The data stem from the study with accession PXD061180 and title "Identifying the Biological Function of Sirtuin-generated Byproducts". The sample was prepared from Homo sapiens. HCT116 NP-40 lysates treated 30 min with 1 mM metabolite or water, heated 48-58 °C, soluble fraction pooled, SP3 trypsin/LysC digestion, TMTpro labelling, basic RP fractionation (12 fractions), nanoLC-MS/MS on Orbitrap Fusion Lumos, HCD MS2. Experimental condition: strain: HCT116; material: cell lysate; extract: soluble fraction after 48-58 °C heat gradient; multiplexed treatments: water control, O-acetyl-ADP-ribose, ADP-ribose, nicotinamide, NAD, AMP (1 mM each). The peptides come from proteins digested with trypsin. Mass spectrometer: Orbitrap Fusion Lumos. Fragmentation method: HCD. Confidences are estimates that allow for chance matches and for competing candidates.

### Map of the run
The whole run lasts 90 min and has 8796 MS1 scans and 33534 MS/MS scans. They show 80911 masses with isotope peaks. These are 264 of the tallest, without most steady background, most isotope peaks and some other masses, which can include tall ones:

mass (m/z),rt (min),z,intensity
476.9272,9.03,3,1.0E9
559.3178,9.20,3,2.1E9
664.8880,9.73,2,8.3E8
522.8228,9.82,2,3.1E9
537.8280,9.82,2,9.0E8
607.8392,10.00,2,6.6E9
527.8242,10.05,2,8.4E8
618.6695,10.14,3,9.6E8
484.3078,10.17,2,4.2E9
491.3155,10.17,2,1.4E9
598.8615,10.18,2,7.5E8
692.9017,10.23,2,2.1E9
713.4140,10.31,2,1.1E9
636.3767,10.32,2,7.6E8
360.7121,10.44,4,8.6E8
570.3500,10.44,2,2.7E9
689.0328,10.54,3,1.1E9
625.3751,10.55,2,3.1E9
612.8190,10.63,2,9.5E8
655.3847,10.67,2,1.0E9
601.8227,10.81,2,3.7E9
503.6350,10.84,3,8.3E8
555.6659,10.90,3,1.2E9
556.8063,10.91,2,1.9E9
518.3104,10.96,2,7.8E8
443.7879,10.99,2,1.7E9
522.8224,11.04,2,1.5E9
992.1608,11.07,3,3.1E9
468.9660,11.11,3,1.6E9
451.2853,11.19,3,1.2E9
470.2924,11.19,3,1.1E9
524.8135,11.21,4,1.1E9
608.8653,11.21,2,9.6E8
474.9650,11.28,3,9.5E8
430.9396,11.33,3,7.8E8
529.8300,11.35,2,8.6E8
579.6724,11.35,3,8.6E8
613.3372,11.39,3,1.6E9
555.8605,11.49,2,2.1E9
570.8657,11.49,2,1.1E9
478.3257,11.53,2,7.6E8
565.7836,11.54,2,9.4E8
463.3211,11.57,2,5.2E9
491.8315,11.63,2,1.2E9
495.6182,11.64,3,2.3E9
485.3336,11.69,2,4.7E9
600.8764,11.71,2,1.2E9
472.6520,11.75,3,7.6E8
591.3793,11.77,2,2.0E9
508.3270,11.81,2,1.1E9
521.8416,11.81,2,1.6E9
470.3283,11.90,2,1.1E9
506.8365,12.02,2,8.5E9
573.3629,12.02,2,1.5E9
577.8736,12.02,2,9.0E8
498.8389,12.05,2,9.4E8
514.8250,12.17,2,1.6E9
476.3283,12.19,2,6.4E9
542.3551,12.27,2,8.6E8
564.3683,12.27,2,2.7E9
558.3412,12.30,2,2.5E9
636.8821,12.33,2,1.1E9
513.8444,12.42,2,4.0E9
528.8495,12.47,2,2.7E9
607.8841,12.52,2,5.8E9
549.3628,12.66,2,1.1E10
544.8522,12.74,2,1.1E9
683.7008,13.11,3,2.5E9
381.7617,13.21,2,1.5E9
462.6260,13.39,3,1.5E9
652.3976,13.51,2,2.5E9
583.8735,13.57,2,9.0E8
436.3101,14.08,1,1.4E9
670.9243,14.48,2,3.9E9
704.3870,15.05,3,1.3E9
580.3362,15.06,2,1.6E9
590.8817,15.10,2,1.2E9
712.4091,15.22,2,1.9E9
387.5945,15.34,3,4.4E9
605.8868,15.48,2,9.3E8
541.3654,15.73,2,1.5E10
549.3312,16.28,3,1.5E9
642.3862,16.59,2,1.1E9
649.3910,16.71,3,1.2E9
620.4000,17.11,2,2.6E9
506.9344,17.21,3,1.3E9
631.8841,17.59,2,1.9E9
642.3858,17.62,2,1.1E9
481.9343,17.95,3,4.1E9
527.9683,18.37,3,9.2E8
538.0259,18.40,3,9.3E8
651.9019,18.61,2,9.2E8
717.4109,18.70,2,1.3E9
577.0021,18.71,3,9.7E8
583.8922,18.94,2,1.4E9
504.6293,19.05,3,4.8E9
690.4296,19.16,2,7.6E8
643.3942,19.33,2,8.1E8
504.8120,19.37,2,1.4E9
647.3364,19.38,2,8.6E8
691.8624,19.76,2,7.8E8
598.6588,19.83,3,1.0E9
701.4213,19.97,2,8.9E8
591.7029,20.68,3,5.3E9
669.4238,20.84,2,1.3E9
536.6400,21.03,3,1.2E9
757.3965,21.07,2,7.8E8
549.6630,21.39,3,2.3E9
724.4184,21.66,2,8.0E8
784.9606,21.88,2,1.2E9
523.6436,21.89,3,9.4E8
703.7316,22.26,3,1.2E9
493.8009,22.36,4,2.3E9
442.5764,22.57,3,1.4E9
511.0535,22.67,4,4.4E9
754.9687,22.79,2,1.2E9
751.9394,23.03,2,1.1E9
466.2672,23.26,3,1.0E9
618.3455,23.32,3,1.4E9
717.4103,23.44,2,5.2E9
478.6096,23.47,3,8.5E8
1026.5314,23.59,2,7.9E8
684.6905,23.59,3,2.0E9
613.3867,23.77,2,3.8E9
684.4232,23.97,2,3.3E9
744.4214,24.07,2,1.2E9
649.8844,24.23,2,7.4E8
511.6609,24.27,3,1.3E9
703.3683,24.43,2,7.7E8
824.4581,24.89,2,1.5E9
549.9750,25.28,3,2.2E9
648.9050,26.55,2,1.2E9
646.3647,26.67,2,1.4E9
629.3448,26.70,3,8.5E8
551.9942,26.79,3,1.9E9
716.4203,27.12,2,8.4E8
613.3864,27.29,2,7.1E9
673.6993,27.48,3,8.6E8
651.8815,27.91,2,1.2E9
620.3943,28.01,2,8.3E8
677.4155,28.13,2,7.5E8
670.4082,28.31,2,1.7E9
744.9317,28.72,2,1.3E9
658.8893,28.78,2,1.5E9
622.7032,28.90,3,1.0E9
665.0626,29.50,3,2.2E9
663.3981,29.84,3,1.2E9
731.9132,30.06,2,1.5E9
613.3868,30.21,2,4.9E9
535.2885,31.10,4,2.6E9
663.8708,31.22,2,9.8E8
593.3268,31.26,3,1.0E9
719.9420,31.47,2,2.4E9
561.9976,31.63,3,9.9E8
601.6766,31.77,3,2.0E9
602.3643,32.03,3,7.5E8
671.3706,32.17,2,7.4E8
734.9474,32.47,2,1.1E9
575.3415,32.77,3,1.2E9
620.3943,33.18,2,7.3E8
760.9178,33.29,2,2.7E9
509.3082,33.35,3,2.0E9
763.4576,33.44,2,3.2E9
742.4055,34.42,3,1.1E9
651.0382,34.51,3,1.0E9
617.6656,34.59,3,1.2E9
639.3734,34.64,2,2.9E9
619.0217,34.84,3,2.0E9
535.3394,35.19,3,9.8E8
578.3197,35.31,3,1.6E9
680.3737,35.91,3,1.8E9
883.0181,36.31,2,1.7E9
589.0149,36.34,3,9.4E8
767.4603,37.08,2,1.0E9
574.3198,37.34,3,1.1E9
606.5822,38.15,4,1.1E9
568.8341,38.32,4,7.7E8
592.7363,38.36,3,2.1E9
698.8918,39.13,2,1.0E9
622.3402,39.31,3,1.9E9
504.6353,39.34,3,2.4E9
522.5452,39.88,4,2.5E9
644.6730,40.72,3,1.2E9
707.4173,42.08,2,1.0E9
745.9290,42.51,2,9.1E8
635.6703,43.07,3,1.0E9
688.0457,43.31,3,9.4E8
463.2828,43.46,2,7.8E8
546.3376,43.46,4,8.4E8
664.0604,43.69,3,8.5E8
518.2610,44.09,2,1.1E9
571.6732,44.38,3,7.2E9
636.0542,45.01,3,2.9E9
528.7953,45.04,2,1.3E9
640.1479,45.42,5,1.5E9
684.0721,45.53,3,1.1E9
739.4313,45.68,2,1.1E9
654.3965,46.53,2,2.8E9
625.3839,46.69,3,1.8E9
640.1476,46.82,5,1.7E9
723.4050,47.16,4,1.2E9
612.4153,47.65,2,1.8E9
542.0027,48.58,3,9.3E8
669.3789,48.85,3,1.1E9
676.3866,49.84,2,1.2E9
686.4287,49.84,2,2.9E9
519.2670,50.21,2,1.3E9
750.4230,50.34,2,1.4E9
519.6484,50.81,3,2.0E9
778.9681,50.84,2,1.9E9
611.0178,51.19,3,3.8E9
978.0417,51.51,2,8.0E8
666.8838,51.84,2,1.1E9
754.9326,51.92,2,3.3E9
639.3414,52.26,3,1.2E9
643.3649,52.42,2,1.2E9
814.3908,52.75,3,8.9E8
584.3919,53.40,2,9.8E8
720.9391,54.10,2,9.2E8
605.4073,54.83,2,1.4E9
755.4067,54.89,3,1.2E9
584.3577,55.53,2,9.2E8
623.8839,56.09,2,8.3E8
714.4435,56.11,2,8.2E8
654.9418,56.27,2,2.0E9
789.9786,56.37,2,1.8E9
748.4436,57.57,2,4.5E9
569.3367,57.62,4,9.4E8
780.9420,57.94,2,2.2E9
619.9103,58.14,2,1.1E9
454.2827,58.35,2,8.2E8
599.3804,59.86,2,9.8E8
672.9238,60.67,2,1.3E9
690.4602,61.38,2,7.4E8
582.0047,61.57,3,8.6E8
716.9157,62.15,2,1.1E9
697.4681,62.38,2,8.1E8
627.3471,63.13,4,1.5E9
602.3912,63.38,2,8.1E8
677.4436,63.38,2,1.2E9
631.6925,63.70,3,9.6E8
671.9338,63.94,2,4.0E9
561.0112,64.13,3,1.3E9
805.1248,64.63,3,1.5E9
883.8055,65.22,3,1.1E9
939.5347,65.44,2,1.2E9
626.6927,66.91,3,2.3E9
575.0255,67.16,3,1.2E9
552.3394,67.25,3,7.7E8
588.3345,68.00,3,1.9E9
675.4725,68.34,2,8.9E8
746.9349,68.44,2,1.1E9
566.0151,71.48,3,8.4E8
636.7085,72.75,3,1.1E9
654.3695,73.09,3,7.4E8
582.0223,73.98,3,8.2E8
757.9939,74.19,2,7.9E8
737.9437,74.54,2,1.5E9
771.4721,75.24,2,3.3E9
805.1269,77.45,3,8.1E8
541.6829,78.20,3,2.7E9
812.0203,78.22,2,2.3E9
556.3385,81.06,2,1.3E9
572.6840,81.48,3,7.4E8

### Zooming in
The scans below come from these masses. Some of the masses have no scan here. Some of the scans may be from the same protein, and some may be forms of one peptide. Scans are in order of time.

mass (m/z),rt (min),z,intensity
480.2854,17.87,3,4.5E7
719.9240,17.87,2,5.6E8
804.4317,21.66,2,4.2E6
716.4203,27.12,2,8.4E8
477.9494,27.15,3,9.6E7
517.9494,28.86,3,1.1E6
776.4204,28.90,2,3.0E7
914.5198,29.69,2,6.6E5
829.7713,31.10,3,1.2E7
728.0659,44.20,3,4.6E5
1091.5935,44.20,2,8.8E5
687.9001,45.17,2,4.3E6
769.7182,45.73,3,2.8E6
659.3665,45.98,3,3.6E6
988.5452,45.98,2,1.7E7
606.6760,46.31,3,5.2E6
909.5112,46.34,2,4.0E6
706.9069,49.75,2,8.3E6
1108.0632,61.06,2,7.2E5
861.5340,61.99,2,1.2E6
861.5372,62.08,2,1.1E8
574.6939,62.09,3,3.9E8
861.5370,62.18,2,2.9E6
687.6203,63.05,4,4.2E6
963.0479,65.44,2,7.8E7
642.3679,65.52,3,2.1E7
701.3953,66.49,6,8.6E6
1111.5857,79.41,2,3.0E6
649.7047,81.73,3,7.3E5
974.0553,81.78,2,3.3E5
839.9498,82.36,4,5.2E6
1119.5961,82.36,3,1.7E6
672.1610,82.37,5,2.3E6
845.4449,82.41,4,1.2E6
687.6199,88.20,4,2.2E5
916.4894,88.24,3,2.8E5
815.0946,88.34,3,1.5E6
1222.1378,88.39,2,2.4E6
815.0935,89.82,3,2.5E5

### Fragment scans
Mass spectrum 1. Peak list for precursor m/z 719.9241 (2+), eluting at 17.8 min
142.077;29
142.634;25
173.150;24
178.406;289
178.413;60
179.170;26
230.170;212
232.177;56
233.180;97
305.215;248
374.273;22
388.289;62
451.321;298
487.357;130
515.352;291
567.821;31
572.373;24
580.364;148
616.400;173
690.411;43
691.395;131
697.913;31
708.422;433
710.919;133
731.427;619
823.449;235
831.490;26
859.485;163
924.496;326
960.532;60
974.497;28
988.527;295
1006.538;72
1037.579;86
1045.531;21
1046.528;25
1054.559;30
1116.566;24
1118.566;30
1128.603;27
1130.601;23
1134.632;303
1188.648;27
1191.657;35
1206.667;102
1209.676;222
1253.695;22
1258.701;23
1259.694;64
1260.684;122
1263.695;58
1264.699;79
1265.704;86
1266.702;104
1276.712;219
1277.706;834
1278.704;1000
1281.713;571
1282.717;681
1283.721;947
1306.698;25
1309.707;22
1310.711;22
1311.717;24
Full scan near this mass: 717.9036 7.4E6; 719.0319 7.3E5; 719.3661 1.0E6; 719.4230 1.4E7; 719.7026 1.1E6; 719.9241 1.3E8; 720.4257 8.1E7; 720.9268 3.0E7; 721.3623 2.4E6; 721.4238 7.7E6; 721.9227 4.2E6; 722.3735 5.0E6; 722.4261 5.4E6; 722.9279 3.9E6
Candidate: (+304.21)-PLTDQEK(+304.21)
Probability: 0.99
Assigned peaks: y1 at 451.321 | y2 at 580.364 | y3 at 708.422 | y4 at 823.449 | y5 at 924.496 | y6 at 1037.579 | b2 at 515.352 | b3 at 616.400 | b4 at 731.427 | b5 at 859.485 | b6 at 988.527 | y3-H2O at 690.411 | y3-NH3 at 691.395 | a1 at 374.273 | a2 at 487.357 | a5 at 831.490 | a6 at 960.532 | precursor-H2O 2+ at 710.919 | tag ion at 305.215

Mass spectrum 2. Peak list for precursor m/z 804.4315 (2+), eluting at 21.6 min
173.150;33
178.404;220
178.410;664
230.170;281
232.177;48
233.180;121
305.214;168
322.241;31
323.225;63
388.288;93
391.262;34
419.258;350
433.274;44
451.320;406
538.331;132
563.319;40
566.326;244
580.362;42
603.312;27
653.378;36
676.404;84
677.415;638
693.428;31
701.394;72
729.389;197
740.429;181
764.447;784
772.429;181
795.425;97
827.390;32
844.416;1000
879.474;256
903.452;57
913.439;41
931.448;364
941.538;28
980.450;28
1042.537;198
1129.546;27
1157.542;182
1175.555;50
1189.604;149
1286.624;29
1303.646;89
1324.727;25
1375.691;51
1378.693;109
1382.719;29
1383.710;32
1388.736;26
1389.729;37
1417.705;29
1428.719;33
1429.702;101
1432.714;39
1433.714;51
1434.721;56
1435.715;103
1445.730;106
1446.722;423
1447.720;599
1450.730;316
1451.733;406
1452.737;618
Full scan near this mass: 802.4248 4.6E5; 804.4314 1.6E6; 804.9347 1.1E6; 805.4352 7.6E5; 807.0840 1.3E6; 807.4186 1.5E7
Candidate: (+304.21)-NFYDSPEK(+304.21)
Probability: 0.99
Assigned peaks: y1 at 451.320 | y2 at 580.362 | y3 at 677.415 | y4 at 764.447 | y5 at 879.474 | y6 at 1042.537 | y7 at 1189.604 | b1 at 419.258 | b2 at 566.326 | b3 at 729.389 | b4 at 844.416 | b5 at 931.448 | b7 at 1157.542 | b4-NH3 at 827.390 | b5-H2O at 913.439 | a1 at 391.262 | a2 at 538.331 | a3 at 701.394 | a5 at 903.452 | a7 at 1129.546 | precursor-H2O 2+ at 795.425 | tag ion at 305.214

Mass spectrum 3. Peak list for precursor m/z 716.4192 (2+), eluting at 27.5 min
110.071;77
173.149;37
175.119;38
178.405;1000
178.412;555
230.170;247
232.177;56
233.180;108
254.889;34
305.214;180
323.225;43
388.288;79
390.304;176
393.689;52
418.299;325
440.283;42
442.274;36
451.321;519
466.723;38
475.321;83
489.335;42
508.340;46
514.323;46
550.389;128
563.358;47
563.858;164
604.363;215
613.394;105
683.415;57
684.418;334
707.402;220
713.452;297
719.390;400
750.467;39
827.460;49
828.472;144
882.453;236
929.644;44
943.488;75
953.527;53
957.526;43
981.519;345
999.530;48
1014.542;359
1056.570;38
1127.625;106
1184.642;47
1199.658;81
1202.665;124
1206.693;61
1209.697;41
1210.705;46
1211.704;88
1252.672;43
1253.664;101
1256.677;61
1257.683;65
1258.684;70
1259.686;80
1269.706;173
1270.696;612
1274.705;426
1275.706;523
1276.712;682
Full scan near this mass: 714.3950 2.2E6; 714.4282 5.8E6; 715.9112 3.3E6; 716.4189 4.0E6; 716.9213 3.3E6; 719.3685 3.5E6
Candidate: (+304.21)-IGEDYVK(+304.21)
Probability: 0.99
Assigned peaks: y1 at 451.321 | y2 at 550.389 | y3 at 713.452 | y4 at 828.472 | y5 at 957.526 | y6 at 1014.542 | b1 at 418.299 | b2 at 475.321 | b3 at 604.363 | b4 at 719.390 | b5 at 882.453 | b6 at 981.519 | a1 at 390.304 | a6 at 953.527 | tag ion at 305.214

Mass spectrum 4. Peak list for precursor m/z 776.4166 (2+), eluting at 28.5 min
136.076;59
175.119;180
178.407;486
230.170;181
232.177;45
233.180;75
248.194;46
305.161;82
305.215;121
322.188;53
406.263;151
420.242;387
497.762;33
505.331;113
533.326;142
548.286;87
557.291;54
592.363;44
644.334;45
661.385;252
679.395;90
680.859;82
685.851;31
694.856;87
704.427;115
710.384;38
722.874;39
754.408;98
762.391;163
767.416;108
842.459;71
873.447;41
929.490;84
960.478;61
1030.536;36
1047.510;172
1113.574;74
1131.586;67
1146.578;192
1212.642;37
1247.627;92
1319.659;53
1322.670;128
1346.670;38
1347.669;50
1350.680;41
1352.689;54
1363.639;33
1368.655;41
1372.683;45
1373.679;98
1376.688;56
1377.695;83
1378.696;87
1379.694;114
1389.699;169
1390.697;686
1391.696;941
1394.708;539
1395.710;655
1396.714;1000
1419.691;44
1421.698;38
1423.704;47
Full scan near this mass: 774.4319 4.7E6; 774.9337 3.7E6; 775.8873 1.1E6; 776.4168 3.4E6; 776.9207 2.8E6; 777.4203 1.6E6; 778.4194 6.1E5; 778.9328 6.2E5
Candidate: (+304.21)-TVSSYSTTVFR
Probability: 0.90
Assigned peaks: y1 at 175.119 | y2 at 322.188 | y6 at 710.384 | y7 at 873.447 | y8 at 960.478 | y9 at 1047.510 | y10 at 1146.578 | b1 at 406.263 | b2 at 505.331 | b3 at 592.363 | b4 at 679.395 | b5 at 842.459 | b6 at 929.490 | b7 at 1030.536 | b8 at 1131.586 | y2-NH3 at 305.161 | b4-H2O at 661.385 | b8-H2O at 1113.574 | b9-H2O at 1212.642 | precursor-H2O 2+ at 767.416 | imm Y at 136.076 | tag ion at 305.215

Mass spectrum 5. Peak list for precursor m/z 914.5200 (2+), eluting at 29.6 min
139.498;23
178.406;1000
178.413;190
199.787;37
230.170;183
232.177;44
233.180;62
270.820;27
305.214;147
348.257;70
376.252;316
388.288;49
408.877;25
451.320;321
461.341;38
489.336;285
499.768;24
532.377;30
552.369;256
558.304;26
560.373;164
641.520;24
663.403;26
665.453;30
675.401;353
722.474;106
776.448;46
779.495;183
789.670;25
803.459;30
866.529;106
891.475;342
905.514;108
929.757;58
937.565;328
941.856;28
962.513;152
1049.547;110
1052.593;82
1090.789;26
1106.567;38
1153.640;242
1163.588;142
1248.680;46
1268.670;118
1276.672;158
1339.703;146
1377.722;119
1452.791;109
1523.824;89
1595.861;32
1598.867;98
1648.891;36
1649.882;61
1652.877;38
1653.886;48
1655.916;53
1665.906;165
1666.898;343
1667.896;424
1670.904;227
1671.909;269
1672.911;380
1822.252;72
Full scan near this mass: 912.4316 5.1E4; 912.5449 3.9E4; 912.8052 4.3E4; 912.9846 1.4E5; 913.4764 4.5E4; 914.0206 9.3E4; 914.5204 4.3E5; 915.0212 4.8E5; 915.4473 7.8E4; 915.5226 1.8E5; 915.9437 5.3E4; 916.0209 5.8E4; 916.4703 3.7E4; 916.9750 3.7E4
Candidate: (+304.21)-ALADTDASGGLTK(+304.21)
Probability: 0.99
Assigned peaks: y1 at 451.320 | y2 at 552.369 | y3 at 665.453 | y4 at 722.474 | y5 at 779.495 | y6 at 866.529 | y7 at 937.565 | y8 at 1052.593 | y9 at 1153.640 | y10 at 1268.670 | y11 at 1339.703 | y12 at 1452.791 | b1 at 376.252 | b2 at 489.336 | b3 at 560.373 | b4 at 675.401 | b5 at 776.448 | b6 at 891.475 | b7 at 962.513 | b8 at 1049.547 | b9 at 1106.567 | b10 at 1163.588 | b11 at 1276.672 | b12 at 1377.722 | a1 at 348.257 | a2 at 461.341 | a3 at 532.377 | a11 at 1248.680 | precursor-H2O 2+ at 905.514 | tag ion at 305.214

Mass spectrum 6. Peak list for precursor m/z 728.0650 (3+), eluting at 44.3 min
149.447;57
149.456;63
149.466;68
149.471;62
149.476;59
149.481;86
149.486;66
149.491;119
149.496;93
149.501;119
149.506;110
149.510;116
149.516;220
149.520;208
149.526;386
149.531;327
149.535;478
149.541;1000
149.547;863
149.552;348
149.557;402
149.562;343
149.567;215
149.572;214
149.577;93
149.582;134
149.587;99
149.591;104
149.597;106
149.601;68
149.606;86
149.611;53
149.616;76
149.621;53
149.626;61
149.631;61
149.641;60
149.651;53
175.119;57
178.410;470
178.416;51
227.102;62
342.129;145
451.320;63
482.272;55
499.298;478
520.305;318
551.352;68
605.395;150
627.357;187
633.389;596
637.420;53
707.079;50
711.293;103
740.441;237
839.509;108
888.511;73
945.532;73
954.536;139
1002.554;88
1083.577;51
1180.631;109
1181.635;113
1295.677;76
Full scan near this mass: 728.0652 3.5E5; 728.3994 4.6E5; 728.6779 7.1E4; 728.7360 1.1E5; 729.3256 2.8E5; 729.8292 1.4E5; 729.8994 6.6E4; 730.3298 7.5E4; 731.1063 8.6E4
Candidate: (+304.21)-SQLPGTGGPEDVLQPVQR
Probability: 0.99
Assigned peaks: y1 at 175.119 | y4 at 499.298 | y5 at 627.357 | y6 at 740.441 | y7 at 839.509 | y8 at 954.536 | y9 at 1083.577 | y10 at 1180.631 | b2 at 520.305 | b3 at 633.389 | b6 at 888.511 | b7 at 945.532 | b8 at 1002.554 | y4-NH3 at 482.272 | a3 at 605.395 | int. PED at 342.129 | y10 isotope at 1181.635

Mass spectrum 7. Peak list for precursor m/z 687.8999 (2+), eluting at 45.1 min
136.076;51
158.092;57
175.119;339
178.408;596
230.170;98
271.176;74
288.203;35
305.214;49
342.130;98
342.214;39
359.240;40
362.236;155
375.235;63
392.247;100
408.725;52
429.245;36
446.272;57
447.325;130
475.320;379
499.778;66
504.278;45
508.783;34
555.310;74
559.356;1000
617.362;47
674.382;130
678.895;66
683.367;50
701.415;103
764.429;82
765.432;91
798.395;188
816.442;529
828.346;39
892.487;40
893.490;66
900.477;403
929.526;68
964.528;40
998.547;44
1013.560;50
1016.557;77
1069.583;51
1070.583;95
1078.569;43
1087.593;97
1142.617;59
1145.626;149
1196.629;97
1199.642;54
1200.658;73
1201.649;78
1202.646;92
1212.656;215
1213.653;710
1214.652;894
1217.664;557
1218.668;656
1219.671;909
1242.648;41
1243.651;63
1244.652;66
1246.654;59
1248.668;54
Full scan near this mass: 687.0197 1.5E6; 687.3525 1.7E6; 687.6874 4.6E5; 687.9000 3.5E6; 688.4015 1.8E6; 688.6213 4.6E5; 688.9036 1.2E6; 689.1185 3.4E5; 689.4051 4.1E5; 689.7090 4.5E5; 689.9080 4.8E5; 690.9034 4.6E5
Candidate: (+304.21)-GLPEDISALR
Probability: 0.99
Assigned peaks: y1 at 175.119 | y2 at 288.203 | y3 at 359.240 | y4 at 446.272 | y5 at 559.356 | y6 at 674.382 | y8 at 900.477 | y9 at 1013.560 | b1 at 362.236 | b2 at 475.320 | b4 at 701.415 | b5 at 816.442 | b6 at 929.526 | b7 at 1016.557 | b8 at 1087.593 | y1-NH3 at 158.092 | y2-NH3 at 271.176 | y3-NH3 at 342.214 | y4-NH3 at 429.245 | b7-H2O at 998.547 | b8-H2O at 1069.583 | a2 at 447.325 | precursor-H2O 2+ at 678.895 | int. PED at 342.130 | tag ion at 305.214

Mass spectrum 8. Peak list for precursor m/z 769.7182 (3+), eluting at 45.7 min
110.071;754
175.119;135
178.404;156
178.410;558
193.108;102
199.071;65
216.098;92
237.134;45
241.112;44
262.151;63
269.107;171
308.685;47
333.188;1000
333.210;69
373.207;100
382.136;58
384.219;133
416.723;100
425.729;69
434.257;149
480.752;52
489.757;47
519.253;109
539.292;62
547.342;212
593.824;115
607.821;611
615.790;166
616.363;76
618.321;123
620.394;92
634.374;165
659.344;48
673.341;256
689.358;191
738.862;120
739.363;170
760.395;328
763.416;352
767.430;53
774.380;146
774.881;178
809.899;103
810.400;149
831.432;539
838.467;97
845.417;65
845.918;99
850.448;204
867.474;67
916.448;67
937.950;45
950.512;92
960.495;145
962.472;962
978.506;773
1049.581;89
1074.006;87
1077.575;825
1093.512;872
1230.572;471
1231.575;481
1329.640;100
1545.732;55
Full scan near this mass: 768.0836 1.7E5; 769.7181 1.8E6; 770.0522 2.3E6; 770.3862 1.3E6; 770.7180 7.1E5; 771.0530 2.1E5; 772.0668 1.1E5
Candidate: (+304.21)-ELSESQVHMMAAAVADGTR
Probability: 0.99
Assigned peaks: y1 at 175.119 | y3 at 333.188 | y5 at 519.253 | y6 at 618.321 | y7 at 689.358 | y8 at 760.395 | y9 at 831.432 | y10 at 962.472 | y11 at 1093.512 | y12 at 1230.572 | y12 2+ at 615.790 | y13 at 1329.640 | b1 at 434.257 | b2 at 547.342 | b3 at 634.374 | b4 at 763.416 | b5 at 850.448 | b6 at 978.506 | b7 at 1077.575 | b8 2+ at 607.821 | b9 2+ at 673.341 | b10 2+ at 738.862 | b11 2+ at 774.380 | b12 2+ at 809.899 | b13 2+ at 845.417 | y4-NH3 2+ at 216.098 | b3-H2O at 616.363 | b6-H2O at 960.495 | a6 at 950.512 | a7 at 1049.581 | int. VH at 237.134 | int. HM-CO at 241.112 | int. HM at 269.107 | imm H at 110.071 | b10 2+ isotope at 739.363 | b11 2+ isotope at 774.881 | b12 2+ isotope at 810.400 | b13 2+ isotope at 845.918 | y12 isotope at 1231.575

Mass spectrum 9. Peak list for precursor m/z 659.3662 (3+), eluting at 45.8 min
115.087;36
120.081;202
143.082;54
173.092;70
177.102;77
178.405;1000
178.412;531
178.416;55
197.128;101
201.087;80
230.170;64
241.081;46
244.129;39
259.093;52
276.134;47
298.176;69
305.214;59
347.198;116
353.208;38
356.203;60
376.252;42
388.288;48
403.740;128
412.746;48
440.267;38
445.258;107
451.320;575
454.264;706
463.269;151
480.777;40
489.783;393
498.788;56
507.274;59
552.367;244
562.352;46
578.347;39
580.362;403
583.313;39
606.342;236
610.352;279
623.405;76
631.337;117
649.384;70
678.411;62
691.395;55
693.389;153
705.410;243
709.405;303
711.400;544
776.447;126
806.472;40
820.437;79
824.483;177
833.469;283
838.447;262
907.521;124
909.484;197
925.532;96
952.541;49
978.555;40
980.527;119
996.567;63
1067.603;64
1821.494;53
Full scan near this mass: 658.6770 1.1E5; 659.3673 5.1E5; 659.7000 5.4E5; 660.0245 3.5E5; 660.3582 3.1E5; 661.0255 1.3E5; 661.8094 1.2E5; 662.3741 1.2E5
Candidate: (+304.21)-ASFTLTAAAEEEK(+304.21)
Probability: 0.99
Assigned peaks: y1 at 451.320 | y2 at 580.362 | y3 at 709.405 | y4 at 838.447 | y5 at 909.484 | y6 at 980.527 | b1 at 376.252 | b3 at 610.352 | b4 at 711.400 | b5 at 824.483 | b6 at 925.532 | b7 at 996.567 | b8 at 1067.603 | y2-H2O at 562.352 | y3-H2O at 691.395 | y4-H2O at 820.437 | b4-H2O at 693.389 | b5-H2O at 806.472 | b6-H2O at 907.521 | b7-H2O at 978.555 | int. TAA at 244.129 | imm F at 120.081 | tag ion at 305.214

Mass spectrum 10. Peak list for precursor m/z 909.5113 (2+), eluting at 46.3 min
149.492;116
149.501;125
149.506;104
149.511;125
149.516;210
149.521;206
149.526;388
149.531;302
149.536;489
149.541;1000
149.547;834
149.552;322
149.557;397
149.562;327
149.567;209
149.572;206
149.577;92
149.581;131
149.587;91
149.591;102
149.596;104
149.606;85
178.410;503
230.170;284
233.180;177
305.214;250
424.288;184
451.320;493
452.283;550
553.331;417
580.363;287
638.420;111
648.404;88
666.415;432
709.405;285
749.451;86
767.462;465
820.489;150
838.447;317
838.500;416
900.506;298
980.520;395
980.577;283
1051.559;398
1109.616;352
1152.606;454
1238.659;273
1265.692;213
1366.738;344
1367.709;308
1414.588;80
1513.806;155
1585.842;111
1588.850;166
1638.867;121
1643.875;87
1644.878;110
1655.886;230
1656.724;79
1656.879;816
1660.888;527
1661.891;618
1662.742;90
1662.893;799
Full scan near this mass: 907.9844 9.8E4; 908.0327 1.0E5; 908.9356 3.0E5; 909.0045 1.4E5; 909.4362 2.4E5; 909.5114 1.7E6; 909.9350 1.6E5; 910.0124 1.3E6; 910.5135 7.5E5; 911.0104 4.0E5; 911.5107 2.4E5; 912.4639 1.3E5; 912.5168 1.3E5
Compared with scan 9, this peptide measures about 158.07 Da lighter. Shared peaks include scan 9's y1, y2, y3, y4 and y6. Shifted by that mass: scan 9's b3 to 452.283 (b1 here), b4 to 553.331 (b2 here), b5 to 666.415 (b3 here), b6 to 767.462 (b4 here), b7 to 838.500 (b5 here).
Candidate: (+304.21)-FTLTAAAEEEK(+304.21)
Probability: 0.99
Assigned peaks: y1 at 451.320 | y2 at 580.363 | y3 at 709.405 | y4 at 838.447 | y6 at 980.520 | y7 at 1051.559 | y8 at 1152.606 | y9 at 1265.692 | y10 at 1366.738 | b1 at 452.283 | b2 at 553.331 | b3 at 666.415 | b4 at 767.462 | b5 at 838.500 | b7 at 980.577 | b8 at 1109.616 | b9 at 1238.659 | b10 at 1367.709 | b3-H2O at 648.404 | b4-H2O at 749.451 | b5-H2O at 820.489 | a1 at 424.288 | a3 at 638.420 | precursor-H2O 2+ at 900.506 | tag ion at 305.214

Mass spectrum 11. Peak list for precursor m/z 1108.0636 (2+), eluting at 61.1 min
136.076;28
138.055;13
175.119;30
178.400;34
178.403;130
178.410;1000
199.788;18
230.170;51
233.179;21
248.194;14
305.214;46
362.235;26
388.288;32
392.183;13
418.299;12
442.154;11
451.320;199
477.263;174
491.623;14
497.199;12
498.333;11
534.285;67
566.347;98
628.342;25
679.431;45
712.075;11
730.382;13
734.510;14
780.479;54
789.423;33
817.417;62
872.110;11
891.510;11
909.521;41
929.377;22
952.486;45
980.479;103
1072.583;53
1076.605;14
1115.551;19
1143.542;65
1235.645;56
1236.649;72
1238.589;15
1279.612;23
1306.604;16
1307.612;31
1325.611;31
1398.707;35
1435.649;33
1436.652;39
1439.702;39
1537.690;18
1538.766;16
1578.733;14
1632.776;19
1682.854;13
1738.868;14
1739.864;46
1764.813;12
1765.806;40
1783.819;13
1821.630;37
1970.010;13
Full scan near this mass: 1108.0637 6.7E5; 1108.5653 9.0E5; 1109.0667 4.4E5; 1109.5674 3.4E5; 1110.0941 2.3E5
Candidate: (+304.21)-GDGPWYYYETIDK(+304.21)
Probability: 0.99
Assigned peaks: y1 at 451.320 | y2 at 566.347 | y3 at 679.431 | y4 at 780.479 | y5 at 909.521 | y6 at 1072.583 | y7 at 1235.645 | y8 at 1398.707 | y11 at 1738.868 | b1 at 362.235 | b2 at 477.263 | b3 at 534.285 | b5 at 817.417 | b6 at 980.479 | b7 at 1143.542 | b8 at 1306.604 | b9 at 1435.649 | b12 at 1764.813 | y5-H2O at 891.510 | a5 at 789.423 | a6 at 952.486 | a7 at 1115.551 | imm Y at 136.076 | tag ion at 305.214 | y7 isotope at 1236.649 | b9 isotope at 1436.652

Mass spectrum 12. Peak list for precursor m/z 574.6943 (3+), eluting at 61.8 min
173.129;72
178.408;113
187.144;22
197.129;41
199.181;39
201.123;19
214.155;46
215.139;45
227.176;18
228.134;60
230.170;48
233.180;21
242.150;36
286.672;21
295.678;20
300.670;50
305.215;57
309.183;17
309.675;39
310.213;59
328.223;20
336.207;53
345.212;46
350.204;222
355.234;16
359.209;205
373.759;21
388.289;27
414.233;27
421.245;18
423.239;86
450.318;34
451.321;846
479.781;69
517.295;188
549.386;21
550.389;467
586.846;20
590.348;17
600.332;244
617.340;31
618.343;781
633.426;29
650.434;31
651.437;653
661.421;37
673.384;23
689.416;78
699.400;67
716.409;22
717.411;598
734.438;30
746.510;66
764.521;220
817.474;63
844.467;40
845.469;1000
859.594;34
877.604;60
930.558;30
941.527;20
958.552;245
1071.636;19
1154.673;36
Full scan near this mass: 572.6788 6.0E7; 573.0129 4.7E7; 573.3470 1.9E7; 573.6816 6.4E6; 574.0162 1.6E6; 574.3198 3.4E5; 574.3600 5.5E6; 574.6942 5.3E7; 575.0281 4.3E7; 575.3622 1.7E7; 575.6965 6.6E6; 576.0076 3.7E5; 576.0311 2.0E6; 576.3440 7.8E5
Candidate: (+304.21)-PDTVQLLTVK(+304.21)
Probability: 0.99
Assigned peaks: y1 at 451.321 | y2 at 550.389 | y3 at 651.437 | y4 at 764.521 | y5 at 877.604 | b2 at 517.295 | b3 at 618.343 | b4 at 717.411 | b5 at 845.469 | b6 at 958.552 | b7 at 1071.636 | y3-H2O at 633.426 | y4-H2O at 746.510 | y4-H2O 2+ at 373.759 | y5-H2O at 859.594 | b3-H2O at 600.332 | b4-H2O at 699.400 | b6-NH3 at 941.527 | b8-H2O at 1154.673 | a3 at 590.348 | a4 at 689.416 | a5 at 817.474 | a6 at 930.558 | int. TV-CO at 173.129 | int. LT-CO at 187.144 | int. LT-H2O at 197.129 | int. LL-CO at 199.181 | int. TV at 201.123 | int. QL-CO at 214.155 | int. LT at 215.139 | int. LL at 227.176 | int. VQ at 228.134 | int. QL at 242.150 | int. LLT-H2O at 310.213 | int. LLT at 328.223 | int. QLL at 355.234 | tag ion at 305.215

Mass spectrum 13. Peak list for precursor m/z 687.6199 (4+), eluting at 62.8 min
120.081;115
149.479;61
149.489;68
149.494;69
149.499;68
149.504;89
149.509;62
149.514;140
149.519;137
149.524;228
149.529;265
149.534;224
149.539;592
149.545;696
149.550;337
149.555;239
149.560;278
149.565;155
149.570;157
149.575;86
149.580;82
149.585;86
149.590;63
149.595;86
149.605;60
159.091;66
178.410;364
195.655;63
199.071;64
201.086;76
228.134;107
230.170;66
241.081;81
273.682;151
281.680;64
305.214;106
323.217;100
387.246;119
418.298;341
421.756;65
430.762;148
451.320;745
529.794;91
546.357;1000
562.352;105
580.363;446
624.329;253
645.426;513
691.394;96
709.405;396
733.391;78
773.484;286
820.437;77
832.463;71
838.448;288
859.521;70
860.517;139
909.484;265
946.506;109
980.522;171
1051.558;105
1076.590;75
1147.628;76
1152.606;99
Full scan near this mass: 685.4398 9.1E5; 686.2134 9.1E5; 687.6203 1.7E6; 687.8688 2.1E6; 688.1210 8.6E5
Against scan 9, this peptide measures about 771.37 Da heavier. The peaks in common include scan 9's y1, y2, y3, y4, y5 and y6. Moved by the same mass: scan 9's b1 to 1147.628 (b8 here).
Candidate: (+304.21)-IQVQSSEASFTLTAAAEEEK(+304.21)
Probability: 0.99
Assigned peaks: y1 at 451.320 | y2 at 580.363 | y3 at 709.405 | y4 at 838.448 | y5 at 909.484 | y6 at 980.522 | y7 at 1051.558 | y8 at 1152.606 | b1 at 418.298 | b2 at 546.357 | b3 at 645.426 | b4 at 773.484 | b5 at 860.517 | b7 at 1076.590 | b8 at 1147.628 | y2-H2O at 562.352 | y2-H2O 2+ at 281.680 | y3-H2O at 691.394 | y4-H2O at 820.437 | int. EA at 201.086 | int. QV at 228.134 | imm F at 120.081 | tag ion at 305.214

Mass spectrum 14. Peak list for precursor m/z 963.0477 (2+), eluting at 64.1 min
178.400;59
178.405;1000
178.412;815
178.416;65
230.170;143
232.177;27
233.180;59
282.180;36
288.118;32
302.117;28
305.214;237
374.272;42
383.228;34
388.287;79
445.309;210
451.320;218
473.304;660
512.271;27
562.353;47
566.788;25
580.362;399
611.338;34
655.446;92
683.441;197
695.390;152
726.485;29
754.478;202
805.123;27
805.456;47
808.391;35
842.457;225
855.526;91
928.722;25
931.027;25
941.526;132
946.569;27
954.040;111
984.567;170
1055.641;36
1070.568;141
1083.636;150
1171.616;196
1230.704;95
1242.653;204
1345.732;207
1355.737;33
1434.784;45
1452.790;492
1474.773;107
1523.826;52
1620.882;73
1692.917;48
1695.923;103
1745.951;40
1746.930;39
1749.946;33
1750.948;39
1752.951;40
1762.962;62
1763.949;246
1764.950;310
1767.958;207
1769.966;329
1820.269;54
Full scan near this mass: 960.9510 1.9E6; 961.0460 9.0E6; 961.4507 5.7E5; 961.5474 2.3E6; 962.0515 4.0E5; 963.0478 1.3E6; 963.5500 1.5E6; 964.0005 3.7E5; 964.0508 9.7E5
Candidate: (+304.21)-PAPLATEVFDEK(+304.21)
Probability: 0.99
Assigned peaks: y1 at 451.320 | y2 at 580.362 | y3 at 695.390 | y4 at 842.457 | y5 at 941.526 | y6 at 1070.568 | y7 at 1171.616 | y8 at 1242.653 | y9 at 1355.737 | y10 at 1452.790 | y11 at 1523.826 | b2 at 473.304 | b4 at 683.441 | b5 at 754.478 | b6 at 855.526 | b7 at 984.567 | b8 at 1083.636 | b9 at 1230.704 | b10 at 1345.732 | b11 at 1474.773 | y2-H2O at 562.353 | y10-H2O at 1434.784 | a1 at 374.272 | a2 at 445.309 | a4 at 655.446 | a5 at 726.485 | a8 at 1055.641 | precursor-H2O 2+ at 954.040 | int. APL at 282.180 | int. PLAT at 383.228 | int. PLATE at 512.271 | int. PLATEV at 611.338 | tag ion at 305.214

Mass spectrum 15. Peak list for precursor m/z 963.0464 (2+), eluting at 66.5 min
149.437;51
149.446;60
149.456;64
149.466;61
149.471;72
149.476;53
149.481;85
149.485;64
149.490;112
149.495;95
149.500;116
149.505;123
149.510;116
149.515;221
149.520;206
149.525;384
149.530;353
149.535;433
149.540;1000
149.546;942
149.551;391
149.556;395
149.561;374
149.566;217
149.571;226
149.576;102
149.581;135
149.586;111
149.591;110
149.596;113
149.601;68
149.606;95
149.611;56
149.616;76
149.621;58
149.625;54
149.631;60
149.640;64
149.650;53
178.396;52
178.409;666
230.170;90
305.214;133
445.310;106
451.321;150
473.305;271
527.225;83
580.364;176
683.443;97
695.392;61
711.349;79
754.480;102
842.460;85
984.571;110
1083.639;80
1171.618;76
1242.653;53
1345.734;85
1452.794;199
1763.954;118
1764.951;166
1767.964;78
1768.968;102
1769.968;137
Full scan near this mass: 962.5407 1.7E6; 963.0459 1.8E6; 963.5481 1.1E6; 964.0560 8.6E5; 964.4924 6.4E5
Same precursor as scan 14, but 2 min later. The peaks in common include scan 14's b10, y1, y2, y3, y4, y7, y8 and y10.
Candidate: (+304.21)-PAPLATEVFDEK(+304.21)
Probability: 0.99
Assigned peaks: y1 at 451.321 | y2 at 580.364 | y3 at 695.392 | y4 at 842.460 | y7 at 1171.618 | y8 at 1242.653 | y10 at 1452.794 | b2 at 473.305 | b4 at 683.443 | b5 at 754.480 | b7 at 984.571 | b8 at 1083.639 | b10 at 1345.734 | a2 at 445.310 | tag ion at 305.214

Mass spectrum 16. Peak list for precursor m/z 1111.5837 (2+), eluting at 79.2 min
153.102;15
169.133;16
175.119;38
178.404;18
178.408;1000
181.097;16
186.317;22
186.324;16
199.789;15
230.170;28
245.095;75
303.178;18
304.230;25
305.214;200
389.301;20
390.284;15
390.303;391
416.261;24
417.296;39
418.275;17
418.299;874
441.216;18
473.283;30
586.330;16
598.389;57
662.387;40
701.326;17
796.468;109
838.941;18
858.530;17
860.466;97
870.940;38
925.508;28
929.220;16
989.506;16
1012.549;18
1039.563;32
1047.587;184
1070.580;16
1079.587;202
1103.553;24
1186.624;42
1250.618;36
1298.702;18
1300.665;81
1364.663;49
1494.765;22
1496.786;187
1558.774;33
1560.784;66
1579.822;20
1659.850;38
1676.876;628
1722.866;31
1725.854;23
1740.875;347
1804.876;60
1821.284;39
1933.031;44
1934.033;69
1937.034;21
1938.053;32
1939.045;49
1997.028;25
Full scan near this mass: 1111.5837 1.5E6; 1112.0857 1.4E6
Candidate: (+304.21)-IPM(+15.99)PVNFNEPLSM(+15.99)LQR
Probability: 0.99
Assigned peaks: y1 at 175.119 | y2 at 303.178 | y3 at 416.261 | y7 at 860.466 | y8 at 989.506 | y9 at 1103.553 | y10 at 1250.618 | y11 at 1364.663 | y13 at 1560.784 | y15 at 1804.876 | b1 at 418.299 | b3 at 662.387 | y5-CH4SO at 586.330 | y7-CH4SO at 796.468 | y8-CH4SO at 925.508 | y10-CH4SO at 1186.624 | y11-CH4SO at 1300.665 | y13-CH4SO at 1496.786 | y15-CH4SO at 1740.875 | b3-CH4SO at 598.389 | b9-CH4SO at 1298.702 | a1 at 390.303 | precursor-CH4SO 2+ at 1079.587 | int. PM(+15.99)PV at 441.216 | int. PVNFNE at 701.326 | tag ion at 305.214

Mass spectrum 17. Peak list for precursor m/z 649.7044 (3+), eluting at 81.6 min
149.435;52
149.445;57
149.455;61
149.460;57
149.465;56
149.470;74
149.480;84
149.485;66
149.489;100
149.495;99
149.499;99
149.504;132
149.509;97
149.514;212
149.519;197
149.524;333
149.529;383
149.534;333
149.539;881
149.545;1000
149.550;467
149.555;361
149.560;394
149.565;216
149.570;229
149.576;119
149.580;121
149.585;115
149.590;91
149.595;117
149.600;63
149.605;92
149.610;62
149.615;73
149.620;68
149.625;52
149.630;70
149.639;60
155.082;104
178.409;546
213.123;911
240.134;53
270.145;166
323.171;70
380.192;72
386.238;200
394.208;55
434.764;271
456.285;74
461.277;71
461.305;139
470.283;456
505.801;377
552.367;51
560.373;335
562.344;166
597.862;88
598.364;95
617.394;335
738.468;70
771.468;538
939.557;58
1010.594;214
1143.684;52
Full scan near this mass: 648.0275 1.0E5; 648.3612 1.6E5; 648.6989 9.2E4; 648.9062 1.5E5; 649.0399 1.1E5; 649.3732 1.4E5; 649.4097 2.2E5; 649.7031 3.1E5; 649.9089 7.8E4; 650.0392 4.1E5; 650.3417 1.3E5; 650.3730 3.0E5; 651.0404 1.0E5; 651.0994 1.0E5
Candidate: (+304.21)-GVVGPGPAAIAALGGGGAGPP
Probability: 0.90
Assigned peaks: y2 at 213.123 | y3 at 270.145 | b2 at 461.305 | b3 at 560.373 | b4 at 617.394 | b6 at 771.468 | b8 at 939.557 | b9 at 1010.594 | y4-H2O at 323.171 | int. PAA at 240.134 | int. PGPAA at 394.208

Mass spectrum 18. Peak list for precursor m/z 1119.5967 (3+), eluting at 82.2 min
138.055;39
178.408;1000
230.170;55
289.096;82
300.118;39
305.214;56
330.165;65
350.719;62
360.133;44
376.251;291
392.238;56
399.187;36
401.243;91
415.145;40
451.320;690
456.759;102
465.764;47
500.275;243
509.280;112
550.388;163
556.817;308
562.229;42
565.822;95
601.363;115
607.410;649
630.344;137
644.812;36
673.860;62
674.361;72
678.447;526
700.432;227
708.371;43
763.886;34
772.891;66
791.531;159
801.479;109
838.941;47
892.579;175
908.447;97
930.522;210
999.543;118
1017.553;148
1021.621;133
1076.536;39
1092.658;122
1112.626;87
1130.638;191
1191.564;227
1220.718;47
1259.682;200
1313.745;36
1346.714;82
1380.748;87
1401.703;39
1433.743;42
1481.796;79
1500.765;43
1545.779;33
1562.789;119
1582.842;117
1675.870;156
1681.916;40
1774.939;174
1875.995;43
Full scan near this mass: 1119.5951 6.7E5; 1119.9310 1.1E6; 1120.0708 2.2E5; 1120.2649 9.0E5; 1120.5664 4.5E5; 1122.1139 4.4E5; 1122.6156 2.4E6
Candidate: (+304.21)-APQVTESIESSELVTTC(+57.02)QAETLAGVK(+304.21)
Probability: 0.99
Assigned peaks: y1 at 451.320 | y2 at 550.388 | y3 at 607.410 | y4 at 678.447 | y5 at 791.531 | y6 at 892.579 | y7 at 1021.621 | y8 at 1092.658 | y9 at 1220.718 | y10 at 1380.748 | y11 at 1481.796 | y12 at 1582.842 | y13 at 1681.916 | b1 at 376.251 | b3 at 601.363 | b4 at 700.432 | b5 at 801.479 | b6 at 930.522 | b7 at 1017.553 | b8 at 1130.638 | b9 at 1259.682 | b10 at 1346.714 | b11 at 1433.743 | b12 at 1562.789 | b13 at 1675.870 | b14 at 1774.939 | b15 at 1875.995 | b7-H2O at 999.543 | b8-H2O at 1112.626 | int. C(+57.02)Q at 289.096 | int. VTE at 330.165 | int. C(+57.02)QA at 360.133 | tag ion at 305.214

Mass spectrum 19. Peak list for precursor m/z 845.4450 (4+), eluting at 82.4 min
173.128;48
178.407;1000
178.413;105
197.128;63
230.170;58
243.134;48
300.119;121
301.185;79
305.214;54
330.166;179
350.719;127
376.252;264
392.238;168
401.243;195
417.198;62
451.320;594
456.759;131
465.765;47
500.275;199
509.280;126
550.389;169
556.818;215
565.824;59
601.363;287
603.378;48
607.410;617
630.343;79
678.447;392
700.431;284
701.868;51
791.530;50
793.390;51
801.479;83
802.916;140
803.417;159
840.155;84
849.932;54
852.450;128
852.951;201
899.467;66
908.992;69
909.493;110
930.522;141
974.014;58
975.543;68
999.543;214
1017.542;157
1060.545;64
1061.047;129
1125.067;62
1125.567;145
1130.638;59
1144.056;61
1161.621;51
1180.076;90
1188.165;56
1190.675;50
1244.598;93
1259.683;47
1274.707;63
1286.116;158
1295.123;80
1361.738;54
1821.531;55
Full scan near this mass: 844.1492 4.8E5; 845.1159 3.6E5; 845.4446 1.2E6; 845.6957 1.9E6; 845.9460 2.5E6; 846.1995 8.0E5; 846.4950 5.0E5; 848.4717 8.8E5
Against scan 18, this peptide measures about 21.98 Da heavier. The peaks in common include scan 18's b6, b8, b9, y1, y2, y3, y4 and y5.
Candidate: (+304.21)-APQVTESIESSELVTTC(+57.02)QAETLAGVK(+304.21) + a sodium ion in place of a proton (+21.982 Da) (site open)
Probability: 0.90
Assigned peaks: y1 at 451.320 | y2 at 550.389 | y3 at 607.410 | y4 at 678.447 | y5 at 791.530 | y10 2+ at 701.868 | y12 2+ at 802.916 | y13 2+ at 852.450 | y14 2+ at 908.992 | y17 2+ at 1060.545 | y18 2+ at 1125.067 | b1 at 376.252 | b3 at 601.363 | b4 at 700.431 | b5 at 801.479 | b6 at 930.522 | b8 at 1130.638 | b9 at 1259.683 | b7-H2O at 999.543 | int. IE at 243.134 | int. VTE at 330.166 | int. VTES at 417.198 | tag ion at 305.214 | y12 2+ isotope at 803.417 | y13 2+ isotope at 852.951 | y14 2+ isotope at 909.493 | y17 2+ isotope at 1061.047 | y18 2+ isotope at 1125.567

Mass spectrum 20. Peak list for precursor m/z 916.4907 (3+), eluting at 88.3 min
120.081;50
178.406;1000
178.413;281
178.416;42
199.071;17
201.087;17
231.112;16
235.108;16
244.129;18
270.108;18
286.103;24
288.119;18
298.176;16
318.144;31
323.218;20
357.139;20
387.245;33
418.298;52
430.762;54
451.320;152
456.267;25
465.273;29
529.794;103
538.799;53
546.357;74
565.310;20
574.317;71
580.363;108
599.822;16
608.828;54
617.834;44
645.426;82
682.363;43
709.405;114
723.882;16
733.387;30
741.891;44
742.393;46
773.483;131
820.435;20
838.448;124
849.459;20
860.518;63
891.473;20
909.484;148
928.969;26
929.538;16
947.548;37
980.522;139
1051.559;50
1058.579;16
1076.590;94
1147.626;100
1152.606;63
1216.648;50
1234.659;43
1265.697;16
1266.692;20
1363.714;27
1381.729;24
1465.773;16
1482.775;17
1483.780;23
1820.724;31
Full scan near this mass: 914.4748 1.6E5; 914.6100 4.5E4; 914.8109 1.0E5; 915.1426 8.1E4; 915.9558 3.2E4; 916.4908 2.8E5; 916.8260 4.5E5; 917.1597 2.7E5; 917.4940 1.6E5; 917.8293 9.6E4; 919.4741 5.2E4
Same neutral mass as scan 13, in a different charge state, but 25 min later. Shared peaks include scan 13's y1, y2, y3, y4, y5, y6, y7 and y8.
Candidate: (+304.21)-IQVQSSEASFTLTAAAEEEK(+304.21)
Probability: 0.99
Assigned peaks: y1 at 451.320 | y2 at 580.363 | y3 at 709.405 | y4 at 838.448 | y5 at 909.484 | y6 at 980.522 | y7 at 1051.559 | y8 at 1152.606 | y9 at 1265.697 | b1 at 418.298 | b2 at 546.357 | b3 at 645.426 | b4 at 773.483 | b5 at 860.518 | b6 at 947.548 | b7 at 1076.590 | b8 at 1147.626 | b9 at 1234.659 | b10 at 1381.729 | b11 at 1482.775 | y4-H2O at 820.435 | y5-H2O at 891.473 | b6-H2O at 929.538 | b7-H2O at 1058.579 | b9-H2O at 1216.648 | b10-H2O at 1363.714 | int. EA at 201.087 | int. SF at 235.108 | int. TAA at 244.129 | int. SEA-H2O at 270.108 | int. SEA at 288.119 | imm F at 120.081 | y9 isotope at 1266.692 | b11 isotope at 1483.780

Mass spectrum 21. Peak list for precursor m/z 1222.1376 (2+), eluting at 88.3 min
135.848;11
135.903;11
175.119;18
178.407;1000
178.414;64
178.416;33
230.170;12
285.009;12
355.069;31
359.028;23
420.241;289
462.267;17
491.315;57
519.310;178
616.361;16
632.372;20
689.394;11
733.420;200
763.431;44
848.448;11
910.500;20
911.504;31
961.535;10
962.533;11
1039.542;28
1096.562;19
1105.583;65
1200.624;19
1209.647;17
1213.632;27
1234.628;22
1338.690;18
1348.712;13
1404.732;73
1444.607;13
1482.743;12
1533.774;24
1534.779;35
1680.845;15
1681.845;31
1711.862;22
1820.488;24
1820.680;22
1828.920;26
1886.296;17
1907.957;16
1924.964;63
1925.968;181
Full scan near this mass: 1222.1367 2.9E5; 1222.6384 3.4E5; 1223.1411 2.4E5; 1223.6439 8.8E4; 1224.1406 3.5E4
Candidate: (+304.21)-DVPFFEGLEGSIDTGITVSR
Probability: 0.99
Assigned peaks: y1 at 175.119 | y4 at 462.267 | y6 at 632.372 | y7 at 733.420 | y8 at 848.448 | y9 at 961.535 | y11 at 1105.583 | y12 at 1234.628 | y14 at 1404.732 | y15 at 1533.774 | y16 at 1680.845 | y18 at 1924.964 | b1 at 420.241 | b2 at 519.310 | b3 at 616.361 | b4 at 763.431 | b5 at 910.500 | b6 at 1039.542 | b7 at 1096.562 | b8 at 1209.647 | b9 at 1338.690 | b11 at 1482.743 | a2 at 491.315 | precursor-NH3 2+ at 1213.632 | y9 isotope at 962.533 | y15 isotope at 1534.779

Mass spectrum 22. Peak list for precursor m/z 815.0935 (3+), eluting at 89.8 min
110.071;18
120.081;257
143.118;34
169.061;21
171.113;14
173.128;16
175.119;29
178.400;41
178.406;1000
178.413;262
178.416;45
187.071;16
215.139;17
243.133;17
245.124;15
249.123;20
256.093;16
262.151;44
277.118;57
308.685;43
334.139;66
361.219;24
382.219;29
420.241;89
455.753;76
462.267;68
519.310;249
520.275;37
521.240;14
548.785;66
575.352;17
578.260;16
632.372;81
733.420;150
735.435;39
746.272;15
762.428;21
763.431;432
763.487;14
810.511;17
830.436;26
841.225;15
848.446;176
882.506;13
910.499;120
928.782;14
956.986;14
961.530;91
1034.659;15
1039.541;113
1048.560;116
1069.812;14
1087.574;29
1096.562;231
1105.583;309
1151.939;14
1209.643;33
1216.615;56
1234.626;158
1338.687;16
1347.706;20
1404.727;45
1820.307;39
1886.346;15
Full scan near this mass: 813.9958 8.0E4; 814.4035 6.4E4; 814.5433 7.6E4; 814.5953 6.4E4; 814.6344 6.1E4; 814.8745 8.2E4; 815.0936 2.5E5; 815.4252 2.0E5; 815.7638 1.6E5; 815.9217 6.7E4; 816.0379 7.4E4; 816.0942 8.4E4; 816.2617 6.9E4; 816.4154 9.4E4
Same neutral mass as scan 21, at another charge, but 2 min later. Recurring here: that scan's y4, y6, y7, y8, y9, y11, y12 and y14.
Candidate: (+304.21)-DVPFFEGLEGSIDTGITVSR
Probability: 0.99
Assigned peaks: y1 at 175.119 | y2 at 262.151 | y3 at 361.219 | y4 at 462.267 | y5 at 575.352 | y6 at 632.372 | y7 at 733.420 | y8 at 848.446 | y9 at 961.530 | y10 at 1048.560 | y11 at 1105.583 | y12 at 1234.626 | y13 at 1347.706 | y14 at 1404.727 | b1 at 420.241 | b2 at 519.310 | b4 at 763.431 | b5 at 910.499 | b6 at 1039.541 | b7 at 1096.562 | b8 at 1209.643 | b9 at 1338.687 | y2-NH3 at 245.124 | y8-H2O at 830.436 | y11-H2O at 1087.574 | y12-H2O at 1216.615 | a4 at 735.435 | a5 at 882.506 | int. GL-CO at 143.118 | int. EG-H2O at 169.061 | int. GL at 171.113 | int. EG at 187.071 | int. IT at 215.139 | int. LE at 243.133 | int. FE-CO at 249.123 | int. FE at 277.118 | int. FEG at 334.139 | int. PFFE at 521.240 | int. PFFEG at 578.260 | imm F at 120.081

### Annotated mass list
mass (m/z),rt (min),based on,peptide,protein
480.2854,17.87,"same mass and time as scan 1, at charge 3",(+304.21)-PLTDQEK(+304.21),PYGL
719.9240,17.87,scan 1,(+304.21)-PLTDQEK(+304.21),PYGL
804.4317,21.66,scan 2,(+304.21)-NFYDSPEK(+304.21),NDUFB5
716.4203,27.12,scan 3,(+304.21)-IGEDYVK(+304.21),PYGL
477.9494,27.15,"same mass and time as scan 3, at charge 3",(+304.21)-IGEDYVK(+304.21),PYGL
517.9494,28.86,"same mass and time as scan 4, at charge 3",(+304.21)-TVSSYSTTVFR,OSBP
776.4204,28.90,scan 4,(+304.21)-TVSSYSTTVFR,OSBP
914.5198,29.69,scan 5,(+304.21)-ALADTDASGGLTK(+304.21),AKAP12
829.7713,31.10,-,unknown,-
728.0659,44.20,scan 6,(+304.21)-SQLPGTGGPEDVLQPVQR,AKAP12
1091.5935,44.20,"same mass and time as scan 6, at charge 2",(+304.21)-SQLPGTGGPEDVLQPVQR,AKAP12
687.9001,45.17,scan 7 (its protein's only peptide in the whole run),(+304.21)-GLPEDISALR,MFHAS1 (rests on one peptide)
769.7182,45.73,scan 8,(+304.21)-ELSESQVHMMAAAVADGTR,AKAP12
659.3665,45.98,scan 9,(+304.21)-ASFTLTAAAEEEK(+304.21),AKAP12
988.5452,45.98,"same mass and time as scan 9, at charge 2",(+304.21)-ASFTLTAAAEEEK(+304.21),AKAP12
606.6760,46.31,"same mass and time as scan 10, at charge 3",(+304.21)-FTLTAAAEEEK(+304.21),AKAP12
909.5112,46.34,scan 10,(+304.21)-FTLTAAAEEEK(+304.21),AKAP12
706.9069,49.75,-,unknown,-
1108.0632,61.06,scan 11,(+304.21)-GDGPWYYYETIDK(+304.21),NDUFB5
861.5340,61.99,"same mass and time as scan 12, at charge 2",(+304.21)-PDTVQLLTVK(+304.21),AKAP12
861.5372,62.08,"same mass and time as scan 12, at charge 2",(+304.21)-PDTVQLLTVK(+304.21),AKAP12
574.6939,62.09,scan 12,(+304.21)-PDTVQLLTVK(+304.21),AKAP12
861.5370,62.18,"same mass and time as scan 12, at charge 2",(+304.21)-PDTVQLLTVK(+304.21),AKAP12
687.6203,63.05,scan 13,(+304.21)-IQVQSSEASFTLTAAAEEEK(+304.21),AKAP12
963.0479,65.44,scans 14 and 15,(+304.21)-PAPLATEVFDEK(+304.21),AKAP12
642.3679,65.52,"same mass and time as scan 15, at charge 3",(+304.21)-PAPLATEVFDEK(+304.21),AKAP12
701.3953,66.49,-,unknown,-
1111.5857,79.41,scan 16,(+304.21)-IPM(+15.99)PVNFNEPLSM(+15.99)LQR,OSBP (or a close relative)
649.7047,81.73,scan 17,(+304.21)-GVVGPGPAAIAALGGGGAGPP,OSBP
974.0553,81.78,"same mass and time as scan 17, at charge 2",(+304.21)-GVVGPGPAAIAALGGGGAGPP,OSBP
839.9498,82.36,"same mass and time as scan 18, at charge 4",(+304.21)-APQVTESIESSELVTTC(+57.02)QAETLAGVK(+304.21),AKAP12
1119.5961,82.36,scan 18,(+304.21)-APQVTESIESSELVTTC(+57.02)QAETLAGVK(+304.21),AKAP12
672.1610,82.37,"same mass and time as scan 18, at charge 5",(+304.21)-APQVTESIESSELVTTC(+57.02)QAETLAGVK(+304.21),AKAP12
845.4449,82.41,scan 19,"(+304.21)-APQVTESIESSELVTTC(+57.02)QAETLAGVK(+304.21) plus a sodium ion in place of a proton (+21.982 Da), site not determined",AKAP12
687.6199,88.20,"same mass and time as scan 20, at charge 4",(+304.21)-IQVQSSEASFTLTAAAEEEK(+304.21),AKAP12
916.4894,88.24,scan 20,(+304.21)-IQVQSSEASFTLTAAAEEEK(+304.21),AKAP12
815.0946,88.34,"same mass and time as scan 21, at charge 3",(+304.21)-DVPFFEGLEGSIDTGITVSR,AKAP12
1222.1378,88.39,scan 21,(+304.21)-DVPFFEGLEGSIDTGITVSR,AKAP12
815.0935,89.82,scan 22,(+304.21)-DVPFFEGLEGSIDTGITVSR,AKAP12

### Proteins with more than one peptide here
- Scans 1 and 3: 2 peptides of Glycogen phosphorylase, liver form (PYGL, P06737). These scans cover residues 4-10 and 508-514 of its 847 residues.
- Scans 2 and 11: 2 peptides of NADH dehydrogenase [ubiquinone] 1 beta subcomplex subunit 5, mitochondrial (NDUFB5, O43674). These scans cover residues 124-131 and 164-176 of its 189 residues.
- Scans 4, 16 and 17: 3 peptides of Oxysterol-binding protein 1 (OSBP, P22059). These scans cover residues 8-28, 434-449 and 480-490 of its 807 residues. 1 of the peptides could also come from a close relative.
- Scans 5, 6, 8, 9, 10, 12, 13, 14, 15, 18, 19, 20, 21 and 22: 10 peptides of A-kinase anchor protein 12 (AKAP12, Q02952). These scans cover residues 193-202, 396-407, 883-901, 1054-1071, 1123-1148, 1277-1296, 1410-1429 and 1713-1725 of its 1782 residues.